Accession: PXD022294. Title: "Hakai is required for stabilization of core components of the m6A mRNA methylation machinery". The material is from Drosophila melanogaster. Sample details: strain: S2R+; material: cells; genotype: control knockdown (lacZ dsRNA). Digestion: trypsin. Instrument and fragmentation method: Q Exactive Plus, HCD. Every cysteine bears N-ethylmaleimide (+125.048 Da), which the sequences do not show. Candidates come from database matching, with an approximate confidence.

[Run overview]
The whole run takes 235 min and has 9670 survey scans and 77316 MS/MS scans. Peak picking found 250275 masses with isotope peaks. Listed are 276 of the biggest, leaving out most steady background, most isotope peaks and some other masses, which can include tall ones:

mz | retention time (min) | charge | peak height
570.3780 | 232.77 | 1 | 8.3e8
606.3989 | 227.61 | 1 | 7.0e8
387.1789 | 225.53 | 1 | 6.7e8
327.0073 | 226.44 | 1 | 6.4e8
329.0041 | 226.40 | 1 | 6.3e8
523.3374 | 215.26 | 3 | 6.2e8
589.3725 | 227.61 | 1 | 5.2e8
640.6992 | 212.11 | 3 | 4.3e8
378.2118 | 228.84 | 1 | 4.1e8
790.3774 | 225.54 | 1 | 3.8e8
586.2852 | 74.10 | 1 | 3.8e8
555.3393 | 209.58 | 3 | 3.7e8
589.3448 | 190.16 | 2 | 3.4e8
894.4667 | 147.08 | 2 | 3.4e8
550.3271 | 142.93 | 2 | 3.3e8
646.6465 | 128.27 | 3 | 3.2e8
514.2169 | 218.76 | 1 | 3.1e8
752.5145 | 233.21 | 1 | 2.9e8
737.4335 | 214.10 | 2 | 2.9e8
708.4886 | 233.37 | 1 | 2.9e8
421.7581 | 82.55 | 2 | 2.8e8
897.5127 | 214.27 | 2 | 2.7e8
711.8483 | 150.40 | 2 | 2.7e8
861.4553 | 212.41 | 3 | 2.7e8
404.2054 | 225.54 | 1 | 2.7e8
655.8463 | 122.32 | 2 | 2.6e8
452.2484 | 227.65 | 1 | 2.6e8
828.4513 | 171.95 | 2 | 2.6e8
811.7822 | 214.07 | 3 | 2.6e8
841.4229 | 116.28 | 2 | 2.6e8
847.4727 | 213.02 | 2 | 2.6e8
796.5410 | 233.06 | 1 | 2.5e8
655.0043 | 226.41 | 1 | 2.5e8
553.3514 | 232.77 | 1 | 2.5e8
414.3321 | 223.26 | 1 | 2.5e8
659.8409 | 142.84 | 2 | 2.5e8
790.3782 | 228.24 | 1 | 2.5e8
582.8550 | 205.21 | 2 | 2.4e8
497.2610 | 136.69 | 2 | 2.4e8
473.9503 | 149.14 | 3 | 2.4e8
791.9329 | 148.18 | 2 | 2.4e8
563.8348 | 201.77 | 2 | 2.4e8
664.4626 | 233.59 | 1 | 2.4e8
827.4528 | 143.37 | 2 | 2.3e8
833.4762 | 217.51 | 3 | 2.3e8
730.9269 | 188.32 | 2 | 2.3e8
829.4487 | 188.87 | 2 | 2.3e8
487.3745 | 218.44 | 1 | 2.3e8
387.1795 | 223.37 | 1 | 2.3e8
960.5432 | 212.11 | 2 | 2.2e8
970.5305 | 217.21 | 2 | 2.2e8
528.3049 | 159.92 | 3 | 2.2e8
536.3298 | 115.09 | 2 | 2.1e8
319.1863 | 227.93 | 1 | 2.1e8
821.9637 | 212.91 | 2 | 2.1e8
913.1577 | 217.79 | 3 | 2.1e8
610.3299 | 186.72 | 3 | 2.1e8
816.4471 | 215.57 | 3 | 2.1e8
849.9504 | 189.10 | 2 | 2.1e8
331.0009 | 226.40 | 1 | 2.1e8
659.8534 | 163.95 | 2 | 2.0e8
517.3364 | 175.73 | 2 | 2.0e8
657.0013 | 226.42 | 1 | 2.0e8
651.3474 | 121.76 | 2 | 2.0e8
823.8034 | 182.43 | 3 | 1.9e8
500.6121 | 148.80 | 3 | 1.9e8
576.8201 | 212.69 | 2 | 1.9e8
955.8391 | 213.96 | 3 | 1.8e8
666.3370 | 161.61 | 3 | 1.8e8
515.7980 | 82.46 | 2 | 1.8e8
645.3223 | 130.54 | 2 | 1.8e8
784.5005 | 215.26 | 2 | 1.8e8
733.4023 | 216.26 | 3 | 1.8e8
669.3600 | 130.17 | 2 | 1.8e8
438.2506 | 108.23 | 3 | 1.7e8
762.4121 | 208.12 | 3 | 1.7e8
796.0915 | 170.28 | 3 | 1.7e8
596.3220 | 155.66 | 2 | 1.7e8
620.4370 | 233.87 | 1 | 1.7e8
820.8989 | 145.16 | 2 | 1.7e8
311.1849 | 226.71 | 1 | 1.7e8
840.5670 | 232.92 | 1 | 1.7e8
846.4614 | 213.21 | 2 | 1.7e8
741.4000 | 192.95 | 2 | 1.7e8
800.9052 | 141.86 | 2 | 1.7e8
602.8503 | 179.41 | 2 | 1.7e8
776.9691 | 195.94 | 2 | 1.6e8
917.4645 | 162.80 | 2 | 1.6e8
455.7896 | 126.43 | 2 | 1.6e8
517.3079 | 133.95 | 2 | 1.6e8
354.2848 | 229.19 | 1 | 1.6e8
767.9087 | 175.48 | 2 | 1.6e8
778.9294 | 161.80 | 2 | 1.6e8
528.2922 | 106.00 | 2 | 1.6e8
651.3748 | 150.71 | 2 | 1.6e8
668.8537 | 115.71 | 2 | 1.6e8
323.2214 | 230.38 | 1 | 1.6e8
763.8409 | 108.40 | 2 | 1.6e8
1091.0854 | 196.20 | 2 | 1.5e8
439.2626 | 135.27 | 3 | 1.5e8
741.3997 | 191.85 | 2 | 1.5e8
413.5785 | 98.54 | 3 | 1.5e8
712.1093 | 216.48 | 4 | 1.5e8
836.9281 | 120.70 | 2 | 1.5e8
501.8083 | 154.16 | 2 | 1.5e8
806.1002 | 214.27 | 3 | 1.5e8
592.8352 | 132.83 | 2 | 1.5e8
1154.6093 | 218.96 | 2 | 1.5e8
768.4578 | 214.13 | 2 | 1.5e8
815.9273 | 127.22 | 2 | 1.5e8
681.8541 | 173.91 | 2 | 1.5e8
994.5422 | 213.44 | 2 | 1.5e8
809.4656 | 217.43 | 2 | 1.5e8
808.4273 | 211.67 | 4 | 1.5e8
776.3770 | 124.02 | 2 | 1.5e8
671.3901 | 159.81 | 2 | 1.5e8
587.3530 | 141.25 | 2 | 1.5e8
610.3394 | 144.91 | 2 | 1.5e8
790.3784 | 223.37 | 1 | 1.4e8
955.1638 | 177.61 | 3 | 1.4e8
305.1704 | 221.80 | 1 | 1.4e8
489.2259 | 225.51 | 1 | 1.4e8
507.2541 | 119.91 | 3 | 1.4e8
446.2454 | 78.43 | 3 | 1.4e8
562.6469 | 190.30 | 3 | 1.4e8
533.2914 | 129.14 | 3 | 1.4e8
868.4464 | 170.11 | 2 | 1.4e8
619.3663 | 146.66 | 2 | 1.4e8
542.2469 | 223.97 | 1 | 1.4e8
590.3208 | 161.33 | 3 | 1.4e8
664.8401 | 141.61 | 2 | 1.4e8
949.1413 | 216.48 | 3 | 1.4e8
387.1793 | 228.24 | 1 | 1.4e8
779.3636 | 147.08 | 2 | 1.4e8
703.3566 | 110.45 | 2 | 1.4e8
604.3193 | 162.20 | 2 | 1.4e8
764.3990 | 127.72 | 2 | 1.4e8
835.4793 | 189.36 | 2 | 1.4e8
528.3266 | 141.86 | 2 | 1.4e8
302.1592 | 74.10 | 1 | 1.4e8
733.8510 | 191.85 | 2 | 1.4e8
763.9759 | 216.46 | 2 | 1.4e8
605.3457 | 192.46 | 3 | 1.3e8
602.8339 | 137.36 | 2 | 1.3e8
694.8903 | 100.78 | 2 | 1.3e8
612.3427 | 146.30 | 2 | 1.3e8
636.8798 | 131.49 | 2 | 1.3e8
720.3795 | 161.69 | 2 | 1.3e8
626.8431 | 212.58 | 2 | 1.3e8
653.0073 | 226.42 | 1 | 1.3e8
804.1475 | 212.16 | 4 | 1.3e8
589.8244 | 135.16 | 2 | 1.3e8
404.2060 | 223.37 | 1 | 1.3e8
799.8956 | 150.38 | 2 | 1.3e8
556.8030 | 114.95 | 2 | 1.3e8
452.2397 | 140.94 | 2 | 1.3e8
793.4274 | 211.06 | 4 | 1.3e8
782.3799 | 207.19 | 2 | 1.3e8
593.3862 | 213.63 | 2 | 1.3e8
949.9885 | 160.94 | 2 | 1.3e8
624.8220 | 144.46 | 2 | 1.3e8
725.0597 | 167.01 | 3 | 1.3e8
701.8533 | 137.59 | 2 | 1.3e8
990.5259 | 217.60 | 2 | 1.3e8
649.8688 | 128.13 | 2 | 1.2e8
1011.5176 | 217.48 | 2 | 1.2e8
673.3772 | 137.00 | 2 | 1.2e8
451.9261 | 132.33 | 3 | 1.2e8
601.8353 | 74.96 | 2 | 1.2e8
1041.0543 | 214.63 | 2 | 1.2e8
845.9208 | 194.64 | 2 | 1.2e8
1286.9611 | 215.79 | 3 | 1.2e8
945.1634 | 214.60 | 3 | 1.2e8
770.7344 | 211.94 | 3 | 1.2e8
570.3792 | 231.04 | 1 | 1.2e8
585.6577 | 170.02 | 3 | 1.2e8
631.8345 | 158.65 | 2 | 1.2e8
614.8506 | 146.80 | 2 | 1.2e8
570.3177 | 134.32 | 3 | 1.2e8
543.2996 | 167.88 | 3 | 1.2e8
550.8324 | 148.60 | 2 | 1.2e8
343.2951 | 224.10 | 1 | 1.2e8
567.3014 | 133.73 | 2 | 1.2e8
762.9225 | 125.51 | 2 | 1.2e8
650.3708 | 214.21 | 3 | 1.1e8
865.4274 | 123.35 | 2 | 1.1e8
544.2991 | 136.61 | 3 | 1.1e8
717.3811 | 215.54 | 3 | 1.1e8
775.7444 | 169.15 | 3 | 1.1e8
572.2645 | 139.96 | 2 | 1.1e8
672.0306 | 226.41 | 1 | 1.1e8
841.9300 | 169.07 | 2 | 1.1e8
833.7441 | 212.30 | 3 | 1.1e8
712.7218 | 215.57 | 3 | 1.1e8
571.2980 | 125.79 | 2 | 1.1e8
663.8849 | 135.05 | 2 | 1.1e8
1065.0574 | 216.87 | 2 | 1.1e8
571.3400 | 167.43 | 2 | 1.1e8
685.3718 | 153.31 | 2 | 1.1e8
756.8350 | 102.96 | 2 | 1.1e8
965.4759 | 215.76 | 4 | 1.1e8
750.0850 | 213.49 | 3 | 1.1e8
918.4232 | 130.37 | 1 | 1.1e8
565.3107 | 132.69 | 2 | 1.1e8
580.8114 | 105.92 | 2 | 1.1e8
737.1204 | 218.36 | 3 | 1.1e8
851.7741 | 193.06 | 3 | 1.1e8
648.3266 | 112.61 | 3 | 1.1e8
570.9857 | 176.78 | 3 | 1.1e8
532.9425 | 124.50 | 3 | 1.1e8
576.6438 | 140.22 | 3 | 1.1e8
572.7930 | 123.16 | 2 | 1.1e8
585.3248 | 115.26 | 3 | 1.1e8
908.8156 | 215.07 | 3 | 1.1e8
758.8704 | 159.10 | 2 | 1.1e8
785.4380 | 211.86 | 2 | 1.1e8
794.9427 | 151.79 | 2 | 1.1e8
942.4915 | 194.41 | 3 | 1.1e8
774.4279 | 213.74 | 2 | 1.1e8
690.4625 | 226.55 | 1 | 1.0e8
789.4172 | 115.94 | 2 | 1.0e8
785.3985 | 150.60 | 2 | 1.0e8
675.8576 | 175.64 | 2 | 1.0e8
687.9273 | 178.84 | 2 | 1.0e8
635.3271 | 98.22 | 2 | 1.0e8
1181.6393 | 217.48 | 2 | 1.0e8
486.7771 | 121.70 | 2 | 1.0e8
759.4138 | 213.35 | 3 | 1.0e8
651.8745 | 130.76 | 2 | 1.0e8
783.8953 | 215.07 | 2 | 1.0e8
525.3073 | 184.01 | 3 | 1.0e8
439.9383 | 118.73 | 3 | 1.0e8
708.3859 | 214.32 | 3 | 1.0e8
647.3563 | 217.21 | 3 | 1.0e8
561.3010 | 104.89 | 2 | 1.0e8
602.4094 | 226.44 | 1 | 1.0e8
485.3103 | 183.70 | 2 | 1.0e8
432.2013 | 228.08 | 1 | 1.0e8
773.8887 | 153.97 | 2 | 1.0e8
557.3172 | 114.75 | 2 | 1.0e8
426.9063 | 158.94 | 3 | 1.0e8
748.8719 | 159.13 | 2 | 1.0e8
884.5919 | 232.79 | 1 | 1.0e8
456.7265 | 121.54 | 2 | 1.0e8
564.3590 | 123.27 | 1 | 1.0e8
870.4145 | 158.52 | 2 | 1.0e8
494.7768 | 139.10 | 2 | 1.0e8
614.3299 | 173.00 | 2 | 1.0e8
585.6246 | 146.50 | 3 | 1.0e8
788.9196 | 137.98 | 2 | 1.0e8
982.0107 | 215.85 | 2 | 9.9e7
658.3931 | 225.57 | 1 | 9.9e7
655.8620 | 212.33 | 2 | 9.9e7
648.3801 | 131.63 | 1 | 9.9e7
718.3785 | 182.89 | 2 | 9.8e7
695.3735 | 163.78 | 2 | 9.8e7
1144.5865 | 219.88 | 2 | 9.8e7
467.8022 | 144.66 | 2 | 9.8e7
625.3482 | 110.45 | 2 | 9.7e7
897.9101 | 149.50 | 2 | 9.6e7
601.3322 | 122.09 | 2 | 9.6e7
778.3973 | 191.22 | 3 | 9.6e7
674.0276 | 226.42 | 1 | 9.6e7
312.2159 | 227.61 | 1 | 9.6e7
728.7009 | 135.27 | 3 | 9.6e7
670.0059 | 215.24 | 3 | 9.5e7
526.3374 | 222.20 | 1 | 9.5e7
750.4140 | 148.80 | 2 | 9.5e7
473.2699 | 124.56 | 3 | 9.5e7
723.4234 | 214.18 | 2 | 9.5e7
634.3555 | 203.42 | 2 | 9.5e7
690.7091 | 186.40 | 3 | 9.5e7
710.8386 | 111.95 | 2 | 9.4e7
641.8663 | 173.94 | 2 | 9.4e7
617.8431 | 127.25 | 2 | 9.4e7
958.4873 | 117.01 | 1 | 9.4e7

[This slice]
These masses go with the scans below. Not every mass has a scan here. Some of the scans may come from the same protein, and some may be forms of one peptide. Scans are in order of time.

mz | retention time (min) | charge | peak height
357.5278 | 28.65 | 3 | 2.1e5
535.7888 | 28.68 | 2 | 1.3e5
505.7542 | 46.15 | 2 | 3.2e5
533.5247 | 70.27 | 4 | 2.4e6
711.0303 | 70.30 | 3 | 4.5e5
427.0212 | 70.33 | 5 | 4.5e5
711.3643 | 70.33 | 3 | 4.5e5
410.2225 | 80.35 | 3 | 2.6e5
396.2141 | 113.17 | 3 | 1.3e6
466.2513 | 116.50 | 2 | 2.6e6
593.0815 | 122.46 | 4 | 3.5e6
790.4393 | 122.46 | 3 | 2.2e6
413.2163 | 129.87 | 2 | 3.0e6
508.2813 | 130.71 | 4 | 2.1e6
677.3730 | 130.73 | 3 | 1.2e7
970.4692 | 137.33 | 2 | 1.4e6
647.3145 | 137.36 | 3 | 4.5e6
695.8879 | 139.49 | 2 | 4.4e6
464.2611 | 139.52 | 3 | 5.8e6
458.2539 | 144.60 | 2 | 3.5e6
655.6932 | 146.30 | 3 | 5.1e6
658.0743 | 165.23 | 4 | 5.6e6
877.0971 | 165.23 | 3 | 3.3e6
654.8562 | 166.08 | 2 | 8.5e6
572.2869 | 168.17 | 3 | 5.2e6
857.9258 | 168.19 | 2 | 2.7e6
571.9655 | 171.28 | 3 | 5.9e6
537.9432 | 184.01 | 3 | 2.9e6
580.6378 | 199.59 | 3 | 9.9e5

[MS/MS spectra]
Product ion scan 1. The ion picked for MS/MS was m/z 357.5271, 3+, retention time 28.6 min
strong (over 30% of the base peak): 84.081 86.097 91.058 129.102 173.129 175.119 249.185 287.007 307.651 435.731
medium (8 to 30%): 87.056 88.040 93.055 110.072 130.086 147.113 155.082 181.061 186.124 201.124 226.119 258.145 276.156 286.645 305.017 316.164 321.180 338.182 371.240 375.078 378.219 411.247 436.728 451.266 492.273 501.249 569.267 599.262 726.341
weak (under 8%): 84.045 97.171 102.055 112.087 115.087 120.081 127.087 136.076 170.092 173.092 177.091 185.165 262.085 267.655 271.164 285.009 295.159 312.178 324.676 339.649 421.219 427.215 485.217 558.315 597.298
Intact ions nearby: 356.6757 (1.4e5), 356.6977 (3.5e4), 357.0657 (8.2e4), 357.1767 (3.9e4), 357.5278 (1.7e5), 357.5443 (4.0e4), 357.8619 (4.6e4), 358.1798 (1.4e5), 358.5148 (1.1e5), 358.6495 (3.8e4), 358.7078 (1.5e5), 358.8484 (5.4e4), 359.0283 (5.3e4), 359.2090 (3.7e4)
Fragment assignments:
175.119: y1 +R
371.240: y3 +PV
186.124: y3++
378.219: y6++ +RNN
435.731: y7++ +D
492.273: y8++ +L
201.124: b2 +SL
427.215: y7-NH3++
569.267: b5-NH3
173.129: a2
86.097: imm L/I
87.056: imm N
88.040: imm D
112.087: imm R-NH3
Ranked matches:
- SLDRNNPVR	almost certain, 99%
From: RNA-binding protein Unr (Unr, B7Z0E2)

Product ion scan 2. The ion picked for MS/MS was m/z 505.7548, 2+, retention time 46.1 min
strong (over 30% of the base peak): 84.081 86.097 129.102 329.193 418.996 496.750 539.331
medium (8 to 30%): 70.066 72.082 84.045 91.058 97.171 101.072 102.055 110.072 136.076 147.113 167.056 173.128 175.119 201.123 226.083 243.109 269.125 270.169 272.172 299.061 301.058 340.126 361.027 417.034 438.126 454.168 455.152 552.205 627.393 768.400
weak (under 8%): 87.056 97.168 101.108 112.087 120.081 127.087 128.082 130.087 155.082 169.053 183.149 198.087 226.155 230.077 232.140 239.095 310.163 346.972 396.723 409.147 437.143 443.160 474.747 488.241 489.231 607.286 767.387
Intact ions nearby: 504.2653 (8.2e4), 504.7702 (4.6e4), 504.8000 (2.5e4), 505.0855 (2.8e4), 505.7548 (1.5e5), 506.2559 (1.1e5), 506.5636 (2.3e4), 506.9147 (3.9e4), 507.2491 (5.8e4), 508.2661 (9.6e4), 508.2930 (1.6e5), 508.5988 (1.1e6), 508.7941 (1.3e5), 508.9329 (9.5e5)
Fragment assignments:
175.119: y1 +R
232.140: y2 +G
329.193: y3 +P
539.331: y5 +PL
270.169: y5++
768.400: y7 +ND
243.109: b2 +QN
226.083: b2-NH3
340.126: b3-NH3
454.168: b4-H2O
455.152: b4-NH3
552.205: b5-NH3
101.072: a1
496.750: precursor-H2O++
127.087: internal PG-CO
155.082: internal PG
230.077: internal ND
70.066: imm P
84.045: imm Q-NH3
86.097: imm L/I
87.056: imm N
112.087: imm R-NH3
Ranked matches:
- QNNDPLPGR	almost certain, 99%
From: RNA-binding protein Unr (Unr, B7Z0E2)

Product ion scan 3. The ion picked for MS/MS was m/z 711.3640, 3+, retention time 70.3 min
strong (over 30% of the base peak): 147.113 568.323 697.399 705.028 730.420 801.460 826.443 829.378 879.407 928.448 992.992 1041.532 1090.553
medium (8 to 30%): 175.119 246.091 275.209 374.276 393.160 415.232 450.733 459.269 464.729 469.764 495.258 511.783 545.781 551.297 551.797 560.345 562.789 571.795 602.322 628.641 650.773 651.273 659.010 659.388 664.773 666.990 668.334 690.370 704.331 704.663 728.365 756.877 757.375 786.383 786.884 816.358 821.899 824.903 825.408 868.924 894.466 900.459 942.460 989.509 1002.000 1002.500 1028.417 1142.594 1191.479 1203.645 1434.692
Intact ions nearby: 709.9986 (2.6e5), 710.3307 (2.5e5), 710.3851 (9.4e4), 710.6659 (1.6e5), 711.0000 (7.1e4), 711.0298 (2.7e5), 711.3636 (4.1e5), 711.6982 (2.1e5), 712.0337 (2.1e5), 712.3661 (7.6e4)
Fragment assignments:
147.113: y1 +K
275.209: y2 +K
374.276: y3 +V
560.345: y5 +AD
697.399: y6 +H
826.443: y7 +E
989.509: y8 +Y
495.258: y8++
1090.553: y9 +T
545.781: y9++
1203.645: y10 +I
602.322: y10++
829.378: b8
928.448: b9 +V
464.729: b9++
1041.532: b10 +I
1142.594: b11 +T
571.795: b11++
1434.692: b13 +YE
786.383: b14++ +H
821.899: b15++ +A
879.407: b16++ +D
992.992: b18++ +VK
562.789: b11-H2O++
900.459: a9
705.028: precursor-H2O+++
786.884: b14++ isotope
Ranked matches:
- SQDRVEGGVITYEHADVKK selected as M+1	almost certain, 99%
From: RNA-binding protein Unr (Unr, B7Z0E2)

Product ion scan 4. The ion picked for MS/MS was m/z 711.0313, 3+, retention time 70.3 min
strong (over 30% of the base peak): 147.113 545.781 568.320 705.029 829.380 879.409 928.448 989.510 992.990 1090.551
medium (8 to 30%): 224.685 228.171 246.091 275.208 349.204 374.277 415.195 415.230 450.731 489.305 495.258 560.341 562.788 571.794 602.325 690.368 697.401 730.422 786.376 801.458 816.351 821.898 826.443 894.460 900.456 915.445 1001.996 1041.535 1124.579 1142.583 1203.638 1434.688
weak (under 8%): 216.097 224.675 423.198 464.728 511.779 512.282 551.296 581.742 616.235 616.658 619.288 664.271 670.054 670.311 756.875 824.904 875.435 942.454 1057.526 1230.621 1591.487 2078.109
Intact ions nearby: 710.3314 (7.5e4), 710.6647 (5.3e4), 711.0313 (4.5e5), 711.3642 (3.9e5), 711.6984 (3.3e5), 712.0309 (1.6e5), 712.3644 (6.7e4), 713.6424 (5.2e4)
Fragment assignments:
147.113: y1 +K
275.208: y2 +K
374.277: y3 +V
489.305: y4 +D
560.341: y5 +A
697.401: y6 +H
349.204: y6++
826.443: y7 +E
989.510: y8 +Y
495.258: y8++
1090.551: y9 +T
545.781: y9++
1203.638: y10 +I
602.325: y10++
216.097: b2 +SQ
829.380: b8
415.195: b8++
928.448: b9 +V
464.728: b9++
1041.535: b10 +I
1142.583: b11 +T
571.794: b11++
1434.688: b13 +YE
786.376: b14++ +H
821.898: b15++ +A
879.409: b16++ +D
992.990: b18++ +VK
1124.579: b11-H2O
562.788: b11-H2O++
900.456: a9
705.029: precursor-H2O+++
228.171: internal VK
423.198: internal HADV
Ranked matches:
- SQDRVEGGVITYEHADVKK	almost certain, 99%
From: RNA-binding protein Unr (Unr, B7Z0E2)

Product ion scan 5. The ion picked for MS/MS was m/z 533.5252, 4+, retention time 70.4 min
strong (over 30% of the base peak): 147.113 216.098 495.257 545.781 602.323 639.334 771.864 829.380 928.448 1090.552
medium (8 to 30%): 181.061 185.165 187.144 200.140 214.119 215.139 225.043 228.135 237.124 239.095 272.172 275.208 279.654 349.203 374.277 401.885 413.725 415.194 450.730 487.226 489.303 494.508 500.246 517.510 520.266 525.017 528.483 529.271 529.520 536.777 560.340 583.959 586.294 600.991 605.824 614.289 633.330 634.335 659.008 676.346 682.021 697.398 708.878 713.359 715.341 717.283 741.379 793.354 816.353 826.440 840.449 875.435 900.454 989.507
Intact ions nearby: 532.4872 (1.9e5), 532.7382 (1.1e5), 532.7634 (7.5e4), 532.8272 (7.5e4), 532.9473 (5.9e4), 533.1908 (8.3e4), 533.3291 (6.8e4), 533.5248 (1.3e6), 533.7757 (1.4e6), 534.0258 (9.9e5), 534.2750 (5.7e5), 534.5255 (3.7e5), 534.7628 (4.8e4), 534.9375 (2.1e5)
The same neutral mass as scan 4, in a different charge state and at about the same time. Recurring here: that scan's y6, y6++, y7, y8, y8++, y9, y9++ and y10++.
Fragment assignments:
147.113: y1 +K
275.208: y2 +K
374.277: y3 +V
489.303: y4 +D
560.340: y5 +A
697.398: y6 +H
349.203: y6++
826.440: y7 +E
413.725: y7++
989.507: y8 +Y
495.257: y8++
1090.552: y9 +T
545.781: y9++
602.323: y10++ +I
401.885: y10+++
708.878: y13++ +GGV
600.991: y16+++ +RVE
639.334: y17+++ +D
682.021: y18+++ +Q
216.098: b2 +SQ
487.226: b4 +DR
586.294: b5 +V
715.341: b6 +E
829.380: b8 +GG
415.194: b8++
928.448: b9 +V
536.777: y9-H2O++
900.454: a9
529.271: precursor-NH3++++
187.144: internal IT-CO
214.119: internal GGV
215.139: internal IT
500.246: internal DRVE
529.520: precursor-NH3++++ isotope
Ranked matches:
- SQDRVEGGVITYEHADVKK	almost certain, 99%
From: RNA-binding protein Unr (Unr, B7Z0E2)

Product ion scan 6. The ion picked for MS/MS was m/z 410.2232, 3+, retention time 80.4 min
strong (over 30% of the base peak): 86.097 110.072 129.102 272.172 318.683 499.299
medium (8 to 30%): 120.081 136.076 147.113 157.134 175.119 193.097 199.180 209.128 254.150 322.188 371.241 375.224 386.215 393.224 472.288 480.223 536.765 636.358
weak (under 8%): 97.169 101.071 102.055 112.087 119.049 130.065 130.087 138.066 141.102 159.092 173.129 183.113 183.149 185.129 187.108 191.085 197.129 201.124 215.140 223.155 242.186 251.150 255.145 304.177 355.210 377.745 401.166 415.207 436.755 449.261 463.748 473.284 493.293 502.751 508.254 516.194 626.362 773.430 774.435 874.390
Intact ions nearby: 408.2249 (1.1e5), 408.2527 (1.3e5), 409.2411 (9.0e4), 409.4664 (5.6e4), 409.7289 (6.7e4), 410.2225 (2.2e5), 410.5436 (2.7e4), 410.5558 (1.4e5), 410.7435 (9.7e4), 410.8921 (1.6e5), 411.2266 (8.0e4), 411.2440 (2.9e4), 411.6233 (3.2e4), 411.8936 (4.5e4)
Fragment assignments:
175.119: y1 +R
272.172: y2 +P
371.241: y3 +V
472.288: y4 +T
874.390: y8
242.186: b2 +LK
255.145: y2-NH3
401.166: internal LN[+0.9840]GD
86.097: imm L/I
112.087: imm R-NH3
Ranked matches:
- LKLN[+0.9840]GDDTVPR	highly likely, 95%
From: RNA-binding protein Unr (Unr, B7Z0E2)

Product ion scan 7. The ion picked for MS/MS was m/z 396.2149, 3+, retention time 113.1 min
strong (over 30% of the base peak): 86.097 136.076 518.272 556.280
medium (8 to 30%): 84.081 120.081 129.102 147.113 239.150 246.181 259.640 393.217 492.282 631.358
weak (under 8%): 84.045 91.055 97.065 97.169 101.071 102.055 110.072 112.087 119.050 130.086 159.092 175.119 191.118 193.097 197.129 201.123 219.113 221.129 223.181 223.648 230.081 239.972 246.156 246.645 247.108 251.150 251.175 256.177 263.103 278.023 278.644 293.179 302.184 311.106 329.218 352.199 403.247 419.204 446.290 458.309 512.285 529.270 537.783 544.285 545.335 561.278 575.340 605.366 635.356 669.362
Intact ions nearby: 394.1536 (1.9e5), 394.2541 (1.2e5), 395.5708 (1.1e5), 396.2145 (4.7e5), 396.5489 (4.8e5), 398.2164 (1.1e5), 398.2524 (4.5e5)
Fragment assignments:
147.113: y1 +K
246.181: y2 +V
393.217: y3 +M[+15.9949]
556.280: y4 +Y
278.644: y4++
669.362: y5 +I
544.285: y8++ +RFD
256.177: b2 +VR
403.247: b3 +F
518.272: b4 +D
259.640: b4++
631.358: b5 +I
129.102: y1-H2O
130.086: y1-NH3
329.218: y3-CH4SO
492.282: y4-CH4SO
246.645: y4-CH4SO++
605.366: y5-CH4SO
512.285: y8-CH4SO++
239.150: b2-NH3
120.081: b2-NH3++
263.103: internal FD
311.106: internal YM[+15.9949]
419.204: internal RFD
84.081: imm K-NH3
86.097: imm L/I
112.087: imm R-NH3
136.076: imm Y
Ranked matches:
- VRFDIYM[+15.9949]VK	almost certain, 99%
From: RNA-binding protein Unr (Unr, B7Z0E2)

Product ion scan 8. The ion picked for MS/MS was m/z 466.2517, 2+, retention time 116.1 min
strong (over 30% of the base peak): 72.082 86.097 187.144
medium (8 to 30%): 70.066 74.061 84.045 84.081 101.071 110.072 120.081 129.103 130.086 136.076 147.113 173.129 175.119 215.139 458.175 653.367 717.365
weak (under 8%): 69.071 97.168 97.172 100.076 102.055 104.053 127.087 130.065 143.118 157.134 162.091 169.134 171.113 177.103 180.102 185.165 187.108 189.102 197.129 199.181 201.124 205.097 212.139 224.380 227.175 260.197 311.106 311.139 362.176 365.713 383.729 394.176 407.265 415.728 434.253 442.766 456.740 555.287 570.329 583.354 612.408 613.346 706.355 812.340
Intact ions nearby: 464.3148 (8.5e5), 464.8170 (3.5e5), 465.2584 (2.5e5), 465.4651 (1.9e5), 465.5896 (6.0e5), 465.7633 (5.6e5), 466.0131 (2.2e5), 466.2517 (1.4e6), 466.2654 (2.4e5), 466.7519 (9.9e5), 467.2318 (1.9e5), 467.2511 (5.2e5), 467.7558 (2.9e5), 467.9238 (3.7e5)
Fragment assignments:
147.113: y1 +K
260.197: y2 +L
407.265: y3 +F
570.329: y4 +Y
717.365: y5 +M[+15.9949]
415.728: y6++ +I
215.139: b2 +TI
362.176: b3 +M[+15.9949]
129.103: y1-H2O
130.086: y1-NH3
653.367: y5-CH4SO
383.729: y6-CH4SO++
197.129: b2-H2O
74.061: a1
187.144: a2
434.253: precursor-CH4SO++
311.106: internal M[+15.9949]Y
311.139: internal YF
458.175: internal M[+15.9949]YF
84.081: imm K-NH3
86.097: imm L/I
104.053: imm M
120.081: imm F
136.076: imm Y
Ranked matches:
- TIM[+15.9949]YFLK	almost certain, 99%
From: RNA-binding protein Unr (Unr, B7Z0E2)

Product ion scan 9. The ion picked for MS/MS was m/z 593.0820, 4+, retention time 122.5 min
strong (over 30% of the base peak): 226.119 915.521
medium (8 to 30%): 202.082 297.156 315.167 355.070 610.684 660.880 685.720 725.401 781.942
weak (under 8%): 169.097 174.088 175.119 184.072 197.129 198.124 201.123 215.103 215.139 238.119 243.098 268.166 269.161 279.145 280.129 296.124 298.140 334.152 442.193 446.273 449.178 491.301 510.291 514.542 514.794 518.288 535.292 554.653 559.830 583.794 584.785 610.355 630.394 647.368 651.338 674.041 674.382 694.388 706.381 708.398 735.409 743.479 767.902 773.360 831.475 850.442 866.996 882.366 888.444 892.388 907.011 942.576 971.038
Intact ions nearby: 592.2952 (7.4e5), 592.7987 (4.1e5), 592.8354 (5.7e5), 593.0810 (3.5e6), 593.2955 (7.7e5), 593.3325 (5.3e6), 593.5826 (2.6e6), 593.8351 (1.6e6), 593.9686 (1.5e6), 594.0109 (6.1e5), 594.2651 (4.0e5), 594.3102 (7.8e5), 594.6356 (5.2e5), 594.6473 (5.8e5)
Fragment assignments:
175.119: y1 +R
491.301: y9++
559.830: y10++ +H
610.355: y11++ +T
660.880: y12++ +T
725.401: y13++ +E
781.942: y14++ +L
831.475: y15++ +V
554.653: y15+++
866.996: y16++ +A
915.521: y17++ +P
610.684: y17+++
685.720: y19+++ +PQ
514.542: y19++++
202.082: b2 +NS
315.167: b3 +I
907.011: y17-NH3++
971.038: y18-NH3++
184.072: b2-H2O
297.156: b3-H2O
298.140: b3-NH3
174.088: a2
169.097: internal PA
198.124: internal PQ-CO
201.123: internal SI
226.119: internal PQ
268.166: internal PAV
510.291: internal PAVLE
514.794: y19++++ isotope
Ranked matches:
- NSIPQPAVLETTHNGVVARPLR	almost certain, 99%
From: RNA-binding protein Unr (Unr, B7Z0E2)

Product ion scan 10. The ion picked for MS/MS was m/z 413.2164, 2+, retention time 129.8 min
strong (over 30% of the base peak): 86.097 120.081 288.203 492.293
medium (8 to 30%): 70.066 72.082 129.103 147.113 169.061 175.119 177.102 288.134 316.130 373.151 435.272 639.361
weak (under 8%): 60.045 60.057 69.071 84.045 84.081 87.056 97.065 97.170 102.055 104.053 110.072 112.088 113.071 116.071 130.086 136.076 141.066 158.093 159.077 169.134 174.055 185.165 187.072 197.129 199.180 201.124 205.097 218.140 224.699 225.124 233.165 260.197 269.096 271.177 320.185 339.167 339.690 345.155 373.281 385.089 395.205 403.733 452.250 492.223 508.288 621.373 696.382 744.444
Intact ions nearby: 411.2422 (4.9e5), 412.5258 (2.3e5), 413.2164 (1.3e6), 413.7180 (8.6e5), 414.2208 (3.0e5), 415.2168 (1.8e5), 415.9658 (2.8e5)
Fragment assignments:
175.119: y1 +R
288.203: y2 +L
435.272: y3 +F
492.293: y4 +G
639.361: y5 +F
320.185: y5++
696.382: y6 +G
187.072: b2 +EG
158.093: y1-NH3
271.177: y2-NH3
169.061: b2-H2O
316.130: b3-H2O
373.151: b4-H2O
102.055: a1
159.077: a2
177.102: internal GF-CO
205.097: internal GF
84.045: imm E-H2O
86.097: imm L/I
112.088: imm R-NH3
120.081: imm F
Ranked matches:
- EGFGFLR	almost certain, 99%
From: RNA-binding protein Unr (Unr, B7Z0E2)

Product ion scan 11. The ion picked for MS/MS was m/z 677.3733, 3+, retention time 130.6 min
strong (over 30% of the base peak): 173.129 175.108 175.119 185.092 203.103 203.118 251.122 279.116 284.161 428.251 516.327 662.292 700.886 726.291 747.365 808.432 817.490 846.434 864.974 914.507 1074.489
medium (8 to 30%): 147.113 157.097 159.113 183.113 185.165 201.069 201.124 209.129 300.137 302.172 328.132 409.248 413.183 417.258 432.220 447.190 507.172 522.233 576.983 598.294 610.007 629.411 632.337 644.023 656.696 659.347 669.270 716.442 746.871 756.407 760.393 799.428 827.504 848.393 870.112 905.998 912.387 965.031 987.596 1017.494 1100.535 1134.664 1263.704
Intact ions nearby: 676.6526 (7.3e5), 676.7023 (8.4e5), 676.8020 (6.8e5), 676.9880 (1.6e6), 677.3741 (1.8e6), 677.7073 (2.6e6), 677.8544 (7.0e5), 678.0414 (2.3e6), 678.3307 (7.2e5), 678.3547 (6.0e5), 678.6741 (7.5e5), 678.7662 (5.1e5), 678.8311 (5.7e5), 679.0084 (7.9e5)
Fragment assignments:
175.119: y1 +R
417.258: y3 +NK
516.327: y4 +V
629.411: y5 +L
716.442: y6 +S
817.490: y7 +T
409.248: y7++
987.596: y9 +GI
1134.664: y10 +F
1263.704: y11 +E
700.886: y12++ +H
808.432: y14++ +SQ
864.974: y15++ +I
576.983: y15+++
914.507: y16++ +V
610.007: y16+++
965.031: y17++ +T
203.103: b2 +TT
302.172: b3 +V
1100.535: b10
756.407: y13-NH3++
799.428: y14-H2O++
905.998: y16-NH3++
185.092: b2-H2O
284.161: b3-H2O
175.108: a2
173.129: internal TV-CO
183.113: internal TV-H2O
201.124: internal TV
428.251: internal VISQ
Ranked matches:
- TTVISQHEFGITSLVNKR	almost certain, 99%
From: RNA-binding protein Unr (Unr, B7Z0E2)

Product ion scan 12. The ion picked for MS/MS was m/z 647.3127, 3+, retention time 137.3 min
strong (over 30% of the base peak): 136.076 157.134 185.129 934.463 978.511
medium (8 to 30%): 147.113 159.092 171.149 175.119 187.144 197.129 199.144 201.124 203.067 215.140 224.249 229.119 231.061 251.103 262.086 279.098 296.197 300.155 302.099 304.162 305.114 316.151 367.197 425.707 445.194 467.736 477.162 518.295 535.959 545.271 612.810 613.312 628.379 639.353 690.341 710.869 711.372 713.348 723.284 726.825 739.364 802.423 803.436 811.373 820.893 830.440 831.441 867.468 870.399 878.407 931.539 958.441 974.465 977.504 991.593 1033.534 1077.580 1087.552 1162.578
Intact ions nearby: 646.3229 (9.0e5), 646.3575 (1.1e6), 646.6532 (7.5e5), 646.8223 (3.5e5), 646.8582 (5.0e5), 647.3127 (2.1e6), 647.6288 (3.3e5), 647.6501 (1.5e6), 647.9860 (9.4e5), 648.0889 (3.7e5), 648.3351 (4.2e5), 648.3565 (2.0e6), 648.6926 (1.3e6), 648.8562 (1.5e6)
Fragment assignments:
147.113: y1 +K
518.295: y4 +KDQ
690.341: y6 +GD
934.463: y8 +PF
467.736: y8++
1033.534: y9 +V
1162.578: y10 +E
739.364: y13++ +SEV
820.893: y14++ +Y
878.407: y15++ +D
185.129: b2 +AL
300.155: b3 +D
157.134: a2
316.151: internal SEV
445.194: internal SEVE
545.271: internal PFGDK
136.076: imm Y
Ranked matches:
- ALDYSEVEVPFGDKDQK	almost certain, 99%
From: RNA-binding protein Unr (Unr, B7Z0E2)

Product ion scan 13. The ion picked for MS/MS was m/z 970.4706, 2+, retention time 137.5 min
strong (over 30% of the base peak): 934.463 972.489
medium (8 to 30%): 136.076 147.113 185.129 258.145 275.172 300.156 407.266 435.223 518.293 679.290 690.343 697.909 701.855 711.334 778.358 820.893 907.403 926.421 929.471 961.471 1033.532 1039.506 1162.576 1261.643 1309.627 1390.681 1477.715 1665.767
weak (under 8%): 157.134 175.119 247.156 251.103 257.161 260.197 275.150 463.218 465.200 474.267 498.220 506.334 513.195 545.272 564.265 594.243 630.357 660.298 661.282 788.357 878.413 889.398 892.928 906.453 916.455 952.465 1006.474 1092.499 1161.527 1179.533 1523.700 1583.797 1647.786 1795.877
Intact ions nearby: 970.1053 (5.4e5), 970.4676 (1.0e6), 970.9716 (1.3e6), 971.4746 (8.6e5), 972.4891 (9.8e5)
The same neutral mass as scan 12, at another charge and at about the same time. The peaks in common include scan 12's y1, y4, y6, y8, y9, y10, y14++ and y15++.
Fragment assignments:
147.113: y1 +K
275.172: y2 +Q
518.293: y4 +KD
690.343: y6 +GD
934.463: y8 +PF
1033.532: y9 +V
1162.576: y10 +E
1261.643: y11 +V
1390.681: y12 +E
1477.715: y13 +S
820.893: y14++ +Y
878.413: y15++ +D
185.129: b2 +AL
300.156: b3 +D
463.218: b4 +Y
679.290: b6 +SE
778.358: b7 +V
907.403: b8 +E
1006.474: b9 +V
1665.767: b15
257.161: y2-H2O
258.145: y2-NH3
916.455: y8-H2O
661.282: b6-H2O
889.398: b8-H2O
157.134: a2
435.223: a4
961.471: precursor-H2O++
251.103: internal YS
545.272: internal PFGDK
660.298: internal PFGDKD
136.076: imm Y
Ranked matches:
- ALDYSEVEVPFGDKDQK	almost certain, 99%
From: RNA-binding protein Unr (Unr, B7Z0E2)

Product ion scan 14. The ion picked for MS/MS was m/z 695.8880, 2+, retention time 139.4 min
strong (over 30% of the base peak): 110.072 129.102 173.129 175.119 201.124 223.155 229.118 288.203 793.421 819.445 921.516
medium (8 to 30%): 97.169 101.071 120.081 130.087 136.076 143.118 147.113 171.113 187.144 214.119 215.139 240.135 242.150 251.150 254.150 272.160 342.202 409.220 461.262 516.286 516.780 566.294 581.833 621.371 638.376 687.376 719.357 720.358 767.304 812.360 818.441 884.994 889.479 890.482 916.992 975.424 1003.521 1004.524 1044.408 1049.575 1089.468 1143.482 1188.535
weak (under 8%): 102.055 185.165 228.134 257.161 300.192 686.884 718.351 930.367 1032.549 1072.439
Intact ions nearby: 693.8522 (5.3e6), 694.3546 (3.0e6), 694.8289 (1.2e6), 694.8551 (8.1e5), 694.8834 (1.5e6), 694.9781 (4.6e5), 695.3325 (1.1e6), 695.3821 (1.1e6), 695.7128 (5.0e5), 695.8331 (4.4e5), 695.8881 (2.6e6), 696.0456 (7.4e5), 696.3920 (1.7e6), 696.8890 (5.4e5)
Fragment assignments:
175.119: y1 +R
409.220: y3 +SF
621.371: y5 +LV
793.421: y7 +GD
921.516: y8 +K
461.262: y8++
1049.575: y9 +Q
581.833: y10++ +L
638.376: y11++ +L
229.118: b2 +DL
342.202: b3 +L
1032.549: y9-NH3
516.286: y9-H2O++
516.780: y9-NH3++
201.124: a2
686.884: precursor-H2O++
687.376: precursor-NH3++
300.192: internal LVS
101.071: imm Q
120.081: imm F
Ranked matches:
- DLLQKGDLVSFR	almost certain, 99%
From: RNA-binding protein Unr (Unr, B7Z0E2)

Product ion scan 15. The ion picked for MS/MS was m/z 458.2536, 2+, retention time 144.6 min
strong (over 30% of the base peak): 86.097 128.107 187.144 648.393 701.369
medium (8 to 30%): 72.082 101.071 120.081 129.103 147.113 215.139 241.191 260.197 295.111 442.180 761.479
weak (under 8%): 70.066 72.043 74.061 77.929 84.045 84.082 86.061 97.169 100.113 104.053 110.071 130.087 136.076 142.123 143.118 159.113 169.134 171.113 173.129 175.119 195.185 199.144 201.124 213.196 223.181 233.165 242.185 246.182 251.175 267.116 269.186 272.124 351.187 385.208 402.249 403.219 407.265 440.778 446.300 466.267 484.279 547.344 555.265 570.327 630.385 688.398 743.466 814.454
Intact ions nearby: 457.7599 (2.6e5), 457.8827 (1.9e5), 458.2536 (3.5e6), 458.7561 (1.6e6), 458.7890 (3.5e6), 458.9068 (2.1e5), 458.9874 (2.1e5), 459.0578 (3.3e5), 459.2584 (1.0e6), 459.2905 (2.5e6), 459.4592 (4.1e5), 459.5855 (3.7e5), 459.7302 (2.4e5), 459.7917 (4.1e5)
Relative to scan 8, the neutral mass is about 16.00 Da lighter. The peaks in common include that scan's b2, y1, y2, y3 and y4. Shifted by that mass: scan 8's y5 to 701.369.
Fragment assignments:
147.113: y1 +K
260.197: y2 +L
407.265: y3 +F
570.327: y4 +Y
701.369: y5 +M
351.187: y5++
814.454: y6 +I
215.139: b2 +TI
129.103: y1-H2O
130.087: y1-NH3
242.185: y2-H2O
74.061: a1
187.144: a2
267.116: internal MY-CO
295.111: internal MY
442.180: internal MYF
555.265: internal IMYF
84.082: imm K-NH3
86.097: imm L/I
104.053: imm M
120.081: imm F
136.076: imm Y
Ranked matches:
- TIMYFLK	almost certain, 99%
From: RNA-binding protein Unr (Unr, B7Z0E2)

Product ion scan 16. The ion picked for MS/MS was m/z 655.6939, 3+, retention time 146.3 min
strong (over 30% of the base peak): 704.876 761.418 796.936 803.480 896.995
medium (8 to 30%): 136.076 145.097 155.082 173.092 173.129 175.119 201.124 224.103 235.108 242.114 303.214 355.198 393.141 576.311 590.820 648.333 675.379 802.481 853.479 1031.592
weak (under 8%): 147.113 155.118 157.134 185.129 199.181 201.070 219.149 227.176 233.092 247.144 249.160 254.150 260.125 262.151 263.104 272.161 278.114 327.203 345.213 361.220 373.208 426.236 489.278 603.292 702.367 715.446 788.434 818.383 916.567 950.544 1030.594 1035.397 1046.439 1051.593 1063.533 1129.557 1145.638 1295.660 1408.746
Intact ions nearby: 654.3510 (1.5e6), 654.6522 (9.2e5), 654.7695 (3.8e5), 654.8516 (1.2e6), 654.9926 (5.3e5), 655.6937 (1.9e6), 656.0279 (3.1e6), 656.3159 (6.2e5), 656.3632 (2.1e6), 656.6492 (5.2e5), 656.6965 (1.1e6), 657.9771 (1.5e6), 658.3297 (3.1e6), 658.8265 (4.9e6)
Fragment assignments:
175.119: y1 +R
303.214: y2 +K
489.278: y4 +GE
576.311: y5 +S
675.379: y6 +V
803.480: y7 +K
950.544: y8 +F
1051.593: y9 +T
590.820: y10++ +E
1295.660: y11 +D
648.333: y11++
1408.746: y12 +L
704.876: y12++
761.418: y13++ +L
796.936: y14++ +A
853.479: y15++ +I
896.995: y16++ +S
173.092: b2 +AT
260.125: b3 +S
373.208: b4 +I
155.082: b2-H2O
242.114: b3-H2O
355.198: b4-H2O
426.236: b5-H2O
145.097: a2
345.213: a4
157.134: internal IA-CO
173.129: internal SI-CO
185.129: internal IA
199.181: internal LL-CO
201.124: internal SI
227.176: internal LL
254.150: internal SIA-H2O
272.161: internal SIA
Ranked matches:
- ATSIALLDETFKVSGEKR	almost certain, 99%
From: RNA-binding protein Unr (Unr, B7Z0E2)

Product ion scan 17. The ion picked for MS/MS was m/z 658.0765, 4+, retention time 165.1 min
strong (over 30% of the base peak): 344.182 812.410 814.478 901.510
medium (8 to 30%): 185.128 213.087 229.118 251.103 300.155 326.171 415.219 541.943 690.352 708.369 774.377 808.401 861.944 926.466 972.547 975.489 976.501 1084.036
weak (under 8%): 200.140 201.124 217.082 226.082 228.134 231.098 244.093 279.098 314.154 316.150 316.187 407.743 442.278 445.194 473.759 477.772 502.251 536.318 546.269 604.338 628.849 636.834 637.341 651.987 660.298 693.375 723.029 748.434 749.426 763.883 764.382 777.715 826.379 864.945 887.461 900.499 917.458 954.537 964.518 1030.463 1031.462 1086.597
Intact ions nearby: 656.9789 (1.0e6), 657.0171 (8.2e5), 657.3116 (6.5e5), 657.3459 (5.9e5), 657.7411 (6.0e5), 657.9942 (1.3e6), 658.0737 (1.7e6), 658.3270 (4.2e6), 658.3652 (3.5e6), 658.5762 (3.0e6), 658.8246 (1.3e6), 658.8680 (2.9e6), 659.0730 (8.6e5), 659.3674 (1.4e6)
Against scan 13, the neutral mass is about 689.35 Da heavier. The peaks in common include scan 13's b2 and b3. Moved by the same mass: scan 13's y2 to 964.518 (y8 here).
Fragment assignments:
536.318: y4
708.369: y6 +GD
964.518: y8 +QK
690.352: y12++
763.883: y13++ +F
812.410: y14++ +P
541.943: y14+++
861.944: y15++ +V
926.466: y16++ +E
1084.036: y19++ +SEV
723.029: y19+++
185.128: b2 +AL
300.155: b3 +D
473.759: y8-H2O++
917.458: y16-H2O++
316.150: internal SEV
326.171: internal EVP
445.194: internal SEVE
660.298: internal PFGDKD
764.382: y13++ isotope
Ranked matches:
- ALDYSEVEVPFGDKDQKGDFTLR	almost certain, 99%
From: RNA-binding protein Unr (Unr, B7Z0E2)

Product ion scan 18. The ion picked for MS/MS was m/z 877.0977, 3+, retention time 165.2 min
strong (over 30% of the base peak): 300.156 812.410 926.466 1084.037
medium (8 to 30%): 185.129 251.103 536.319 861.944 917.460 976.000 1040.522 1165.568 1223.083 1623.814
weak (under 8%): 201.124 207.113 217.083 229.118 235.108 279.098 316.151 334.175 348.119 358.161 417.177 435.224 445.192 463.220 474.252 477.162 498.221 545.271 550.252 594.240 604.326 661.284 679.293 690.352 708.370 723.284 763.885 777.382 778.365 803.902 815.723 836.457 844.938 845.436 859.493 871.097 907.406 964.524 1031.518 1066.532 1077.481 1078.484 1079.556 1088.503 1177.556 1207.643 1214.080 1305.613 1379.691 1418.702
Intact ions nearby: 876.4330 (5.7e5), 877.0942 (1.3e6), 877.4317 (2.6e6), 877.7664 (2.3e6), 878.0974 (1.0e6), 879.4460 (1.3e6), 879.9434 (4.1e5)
Same neutral mass as scan 17, at another charge and at about the same time. Shared peaks include scan 17's y6, y8, y12++, y13++, y14++, y15++, y16++ and y19++.
Fragment assignments:
536.319: y4
708.370: y6 +GD
836.457: y7 +K
964.524: y8 +Q
1079.556: y9 +D
1207.643: y10 +K
604.326: y10++
1379.691: y12 +GD
690.352: y12++
763.885: y13++ +F
1623.814: y14 +P
812.410: y14++
861.944: y15++ +V
926.466: y16++ +E
976.000: y17++ +V
1040.522: y18++ +E
1084.037: y19++ +S
1165.568: y20++ +Y
777.382: y20+++
1223.083: y21++ +D
815.723: y21+++
185.129: b2 +AL
300.156: b3 +D
463.220: b4 +Y
550.252: b5 +S
679.293: b6 +E
778.365: b7 +V
907.406: b8 +E
474.252: y8-NH3++
803.902: y14-NH3++
917.460: y16-H2O++
1031.518: y18-H2O++
1214.080: y21-H2O++
661.284: b6-H2O
435.224: a4
871.097: precursor-H2O+++
201.124: internal LD-CO
217.083: internal SE
229.118: internal LD
251.103: internal YS
279.098: internal DY
316.151: internal SEV
358.161: internal EVE
417.177: internal PFGD
445.192: internal SEVE
545.271: internal PFGDK
Ranked matches:
- ALDYSEVEVPFGDKDQKGDFTLR	almost certain, 99%
From: RNA-binding protein Unr (Unr, B7Z0E2)

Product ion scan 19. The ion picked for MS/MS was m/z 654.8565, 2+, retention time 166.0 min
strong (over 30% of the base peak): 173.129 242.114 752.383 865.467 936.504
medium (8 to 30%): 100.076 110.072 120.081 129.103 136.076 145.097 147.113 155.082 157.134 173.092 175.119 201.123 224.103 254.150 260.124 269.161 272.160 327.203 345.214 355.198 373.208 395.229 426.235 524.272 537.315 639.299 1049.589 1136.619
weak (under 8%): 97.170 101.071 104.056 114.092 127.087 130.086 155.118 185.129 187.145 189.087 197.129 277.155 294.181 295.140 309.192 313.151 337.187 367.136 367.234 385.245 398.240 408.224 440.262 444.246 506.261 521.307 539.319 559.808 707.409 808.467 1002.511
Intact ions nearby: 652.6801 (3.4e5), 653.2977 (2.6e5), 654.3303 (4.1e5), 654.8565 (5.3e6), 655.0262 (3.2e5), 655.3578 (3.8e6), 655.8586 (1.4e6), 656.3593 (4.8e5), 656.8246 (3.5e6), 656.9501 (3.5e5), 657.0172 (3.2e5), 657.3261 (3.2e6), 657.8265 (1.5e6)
Compared with scan 16, this peptide measures about 656.36 Da lighter. The peaks in common include that scan's b2, b3 and b4. Shifted by that mass: that scan's y7 to 147.113 (y1 here), y8 to 294.181 (y2 here), y9 to 395.229 (y3 here), y11 to 639.299 (y5 here), y12 to 752.383 (y6 here).
Fragment assignments:
147.113: y1 +K
294.181: y2 +F
395.229: y3 +T
524.272: y4 +E
639.299: y5 +D
752.383: y6 +L
865.467: y7 +L
936.504: y8 +A
1049.589: y9 +I
1136.619: y10 +S
173.092: b2 +AT
260.124: b3 +S
373.208: b4 +I
444.246: b5 +A
129.103: y1-H2O
130.086: y1-NH3
277.155: y2-NH3
506.261: y4-H2O
559.808: y10-H2O++
155.082: b2-H2O
242.114: b3-H2O
355.198: b4-H2O
426.235: b5-H2O
539.319: b6-H2O
145.097: a2
345.214: a4
157.134: internal IA-CO
173.129: internal SI-CO
185.129: internal IA
189.087: internal TS
201.123: internal SI
254.150: internal SIA-H2O
272.160: internal SIA
385.245: internal SIAL
120.081: imm F
Ranked matches:
- ATSIALLDETFK	almost certain, 99%
From: RNA-binding protein Unr (Unr, B7Z0E2)

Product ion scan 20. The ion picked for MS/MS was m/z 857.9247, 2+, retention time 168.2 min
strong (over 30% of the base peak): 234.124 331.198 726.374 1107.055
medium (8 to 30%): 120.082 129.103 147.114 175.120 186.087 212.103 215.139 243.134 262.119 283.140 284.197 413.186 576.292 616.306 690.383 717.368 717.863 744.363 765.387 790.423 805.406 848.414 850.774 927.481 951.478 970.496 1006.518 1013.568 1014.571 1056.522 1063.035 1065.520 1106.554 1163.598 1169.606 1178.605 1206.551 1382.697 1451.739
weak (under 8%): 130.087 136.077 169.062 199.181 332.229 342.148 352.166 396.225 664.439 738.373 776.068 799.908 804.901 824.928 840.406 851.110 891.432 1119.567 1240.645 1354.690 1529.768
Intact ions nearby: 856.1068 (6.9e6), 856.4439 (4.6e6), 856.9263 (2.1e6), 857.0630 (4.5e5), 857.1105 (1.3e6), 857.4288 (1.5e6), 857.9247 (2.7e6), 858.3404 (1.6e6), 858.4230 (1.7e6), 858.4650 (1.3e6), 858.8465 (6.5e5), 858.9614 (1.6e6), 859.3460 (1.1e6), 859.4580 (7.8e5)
Fragment assignments:
147.114: y1 +K
332.229: y3 +GK
951.478: y8
1065.520: y9 +N
1178.605: y10 +L
1382.697: y12 +GF
1529.768: y13 +F
765.387: y13++
186.087: b2 +GQ
129.103: y1-H2O
130.087: y1-NH3
169.062: b2-NH3
120.082: imm F
Ranked matches:
- GQFGFLNFEVEDGKK	almost certain, 99%
From: RNA-binding protein Unr (Unr, B7Z0E2)
Likely interfering peptide: ILGLLNNSFGAPNTER (2+), giving y1 175.120, b3 284.197, y5 616.306, y7 744.363, y8 891.432, y11 1206.551

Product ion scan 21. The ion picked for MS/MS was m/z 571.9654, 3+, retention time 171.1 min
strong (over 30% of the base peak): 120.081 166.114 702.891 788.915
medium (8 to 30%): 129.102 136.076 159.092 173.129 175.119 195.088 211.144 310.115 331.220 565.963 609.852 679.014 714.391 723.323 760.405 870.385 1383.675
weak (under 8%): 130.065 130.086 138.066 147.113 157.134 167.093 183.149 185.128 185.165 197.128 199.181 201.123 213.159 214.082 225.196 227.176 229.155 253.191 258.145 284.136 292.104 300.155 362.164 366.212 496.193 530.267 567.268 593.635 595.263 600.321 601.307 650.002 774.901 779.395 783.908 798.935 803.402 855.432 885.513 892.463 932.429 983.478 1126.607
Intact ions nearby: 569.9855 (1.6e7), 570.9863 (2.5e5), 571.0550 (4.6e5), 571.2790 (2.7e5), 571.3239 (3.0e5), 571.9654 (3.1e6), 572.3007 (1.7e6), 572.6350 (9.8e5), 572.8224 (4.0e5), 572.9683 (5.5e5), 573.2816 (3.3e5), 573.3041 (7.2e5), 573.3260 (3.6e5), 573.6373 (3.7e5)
Fragment assignments:
175.119: y1 +R
331.220: y2 +R
166.114: y2++
366.212: y6++
609.852: y10++
702.891: y11++ +W
760.405: y12++ +D
788.915: y13++ +G
195.088: b2 +HG
310.115: b3 +D
496.193: b4 +W
595.263: b5 +V
723.323: b6 +Q
362.164: b6++
870.385: b7 +F
983.478: b8 +L
1383.675: b12
530.267: y4-NH3
600.321: y5-H2O
601.307: y5-NH3
714.391: y6-NH3
292.104: b3-H2O
167.093: a2
567.268: a5
565.963: precursor-H2O+++
157.134: internal LA-CO
185.128: internal LA
199.181: internal LL-CO
227.176: internal LL
120.081: imm F
159.092: imm W
Ranked matches:
- HGDWVQFLLATDRR	almost certain, 99%
From: RNA-binding protein Unr (Unr, B7Z0E2)

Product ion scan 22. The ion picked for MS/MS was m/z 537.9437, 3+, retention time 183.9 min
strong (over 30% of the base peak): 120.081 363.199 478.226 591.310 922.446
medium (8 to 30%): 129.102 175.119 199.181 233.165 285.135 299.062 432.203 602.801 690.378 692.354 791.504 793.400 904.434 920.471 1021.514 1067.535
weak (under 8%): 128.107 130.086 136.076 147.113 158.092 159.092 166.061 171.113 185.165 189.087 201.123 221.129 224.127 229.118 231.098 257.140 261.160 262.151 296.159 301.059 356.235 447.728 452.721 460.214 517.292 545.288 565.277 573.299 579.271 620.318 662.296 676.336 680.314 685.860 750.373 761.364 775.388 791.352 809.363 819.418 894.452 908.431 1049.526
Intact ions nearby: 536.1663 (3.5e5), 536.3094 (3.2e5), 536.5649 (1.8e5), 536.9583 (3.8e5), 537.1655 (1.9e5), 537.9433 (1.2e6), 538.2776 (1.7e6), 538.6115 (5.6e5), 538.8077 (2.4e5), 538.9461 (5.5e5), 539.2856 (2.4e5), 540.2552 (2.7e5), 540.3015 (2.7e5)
Fragment assignments:
175.119: y1 +R
262.151: y2 +S
363.199: y3 +T
478.226: y4 +D
591.310: y5 +L
296.159: y5++
690.378: y6 +V
819.418: y7 +E
920.471: y8 +T
1067.535: y9 +F
602.801: y10++ +H
676.336: y11++ +F
261.160: b2 +LF
545.288: b4 +FH
692.354: b5 +F
793.400: b6 +T
922.446: b7 +E
1021.514: b8 +V
158.092: y1-NH3
460.214: y4-H2O
573.299: y5-H2O
1049.526: y9-H2O
775.388: b6-H2O
904.434: b7-H2O
452.721: b7-H2O++
233.165: a2
517.292: a4
894.452: a7
189.087: internal TS
201.123: internal EV-CO
229.118: internal EV
231.098: internal TE
257.140: internal FH-CO
285.135: internal FH
432.203: internal FFH
579.271: internal FFHF
120.081: imm F
Ranked matches:
- LFFHFTEVLDTSR	almost certain, 99%
From: RNA-binding protein Unr (Unr, B7Z0E2)

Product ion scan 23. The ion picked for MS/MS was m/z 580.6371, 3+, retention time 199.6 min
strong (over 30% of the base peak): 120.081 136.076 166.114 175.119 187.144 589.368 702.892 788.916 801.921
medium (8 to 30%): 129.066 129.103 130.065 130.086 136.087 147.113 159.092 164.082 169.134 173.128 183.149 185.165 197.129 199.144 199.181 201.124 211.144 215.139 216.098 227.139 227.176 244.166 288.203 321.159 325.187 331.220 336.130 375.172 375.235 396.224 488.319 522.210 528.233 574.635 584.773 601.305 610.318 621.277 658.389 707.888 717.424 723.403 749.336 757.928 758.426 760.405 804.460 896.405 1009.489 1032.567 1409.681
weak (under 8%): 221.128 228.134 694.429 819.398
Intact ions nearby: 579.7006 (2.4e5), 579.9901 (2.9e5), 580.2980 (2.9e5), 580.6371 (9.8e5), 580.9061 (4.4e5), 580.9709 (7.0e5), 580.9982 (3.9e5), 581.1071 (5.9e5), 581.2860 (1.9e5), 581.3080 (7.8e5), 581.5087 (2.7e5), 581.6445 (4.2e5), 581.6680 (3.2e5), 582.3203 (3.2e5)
Relative to scan 21, this peptide measures about 26.02 Da heavier. The peaks in common include scan 21's y1, y2, y2++, y11++, y12++ and y13++. Moved by the same mass, divided by the ion's charge: that scan's b3 to 336.130, b4 to 522.210, b5 to 621.277, b6 to 749.336, b6++ to 375.172.
Fragment assignments:
175.119: y1 +R
331.220: y2 +R
166.114: y2++
702.892: y11++
760.405: y12++ +D
788.916: y13++ +G
164.082: b1 +[+26.0157]-H
336.130: b3 +GD
522.210: b4 +W
621.277: b5 +V
749.336: b6 +Q
375.172: b6++
896.405: b7 +F
1009.489: b8 +L
1409.681: b12
601.305: y5-NH3
136.087: a1
574.635: precursor-H2O+++
120.081: imm F
159.092: imm W
Ranked matches:
- [+26.0157]-HGDWVQFLLATDRR	more likely than not, 80%
- none of these	less likely, 20%
From: RNA-binding protein Unr (Unr, B7Z0E2), if the peptide is right

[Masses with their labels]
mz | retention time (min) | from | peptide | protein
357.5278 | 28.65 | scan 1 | SLDRNNPVR | Unr
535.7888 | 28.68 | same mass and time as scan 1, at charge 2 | SLDRNNPVR | Unr
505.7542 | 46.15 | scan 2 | QNNDPLPGR | Unr
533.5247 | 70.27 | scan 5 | SQDRVEGGVITYEHADVKK | Unr
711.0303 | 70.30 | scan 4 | SQDRVEGGVITYEHADVKK | Unr
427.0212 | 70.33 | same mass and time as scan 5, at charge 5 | SQDRVEGGVITYEHADVKK | Unr
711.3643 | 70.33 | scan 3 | SQDRVEGGVITYEHADVKK selected as M+1 | Unr
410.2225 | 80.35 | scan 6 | LKLN[+0.9840]GDDTVPR | Unr
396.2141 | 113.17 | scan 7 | VRFDIYM[+15.9949]VK | Unr
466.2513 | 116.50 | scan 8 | TIM[+15.9949]YFLK | Unr
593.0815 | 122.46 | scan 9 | NSIPQPAVLETTHNGVVARPLR | Unr
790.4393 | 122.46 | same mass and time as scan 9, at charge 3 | NSIPQPAVLETTHNGVVARPLR | Unr
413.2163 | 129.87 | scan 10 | EGFGFLR | Unr
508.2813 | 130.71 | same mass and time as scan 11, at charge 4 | TTVISQHEFGITSLVNKR | Unr
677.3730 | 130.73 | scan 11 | TTVISQHEFGITSLVNKR | Unr
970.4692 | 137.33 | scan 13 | ALDYSEVEVPFGDKDQK | Unr
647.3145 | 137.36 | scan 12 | ALDYSEVEVPFGDKDQK | Unr
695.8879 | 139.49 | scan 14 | DLLQKGDLVSFR | Unr
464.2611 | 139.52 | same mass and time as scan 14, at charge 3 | DLLQKGDLVSFR | Unr
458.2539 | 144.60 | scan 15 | TIMYFLK | Unr
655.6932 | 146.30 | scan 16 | ATSIALLDETFKVSGEKR | Unr
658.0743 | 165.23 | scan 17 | ALDYSEVEVPFGDKDQKGDFTLR | Unr
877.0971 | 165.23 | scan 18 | ALDYSEVEVPFGDKDQKGDFTLR | Unr
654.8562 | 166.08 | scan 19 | ATSIALLDETFK | Unr
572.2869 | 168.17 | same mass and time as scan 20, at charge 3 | GQFGFLNFEVEDGKK | Unr
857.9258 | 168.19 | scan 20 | GQFGFLNFEVEDGKK | Unr
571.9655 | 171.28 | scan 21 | HGDWVQFLLATDRR | Unr
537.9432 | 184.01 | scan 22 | LFFHFTEVLDTSR | Unr
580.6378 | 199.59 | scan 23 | [+26.0157]-HGDWVQFLLATDRR (uncertain) | Unr, if the peptide is right

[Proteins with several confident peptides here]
- Scans 1, 2, 3, 4, 5, 6, 7, 8, 9, 10, 11, 12, 13, 14, 15, 16, 17, 18, 19, 20, 21 and 22: 17 peptides of RNA-binding protein Unr (Unr, B7Z0E2). These scans cover residues 436-453, 458-494, 500-517, 527-533, 541-553, 616-641, 653-661, 835-856, 877-906, 932-946 and 999-1009 of its 1039 residues. Scan 23 may belong here too.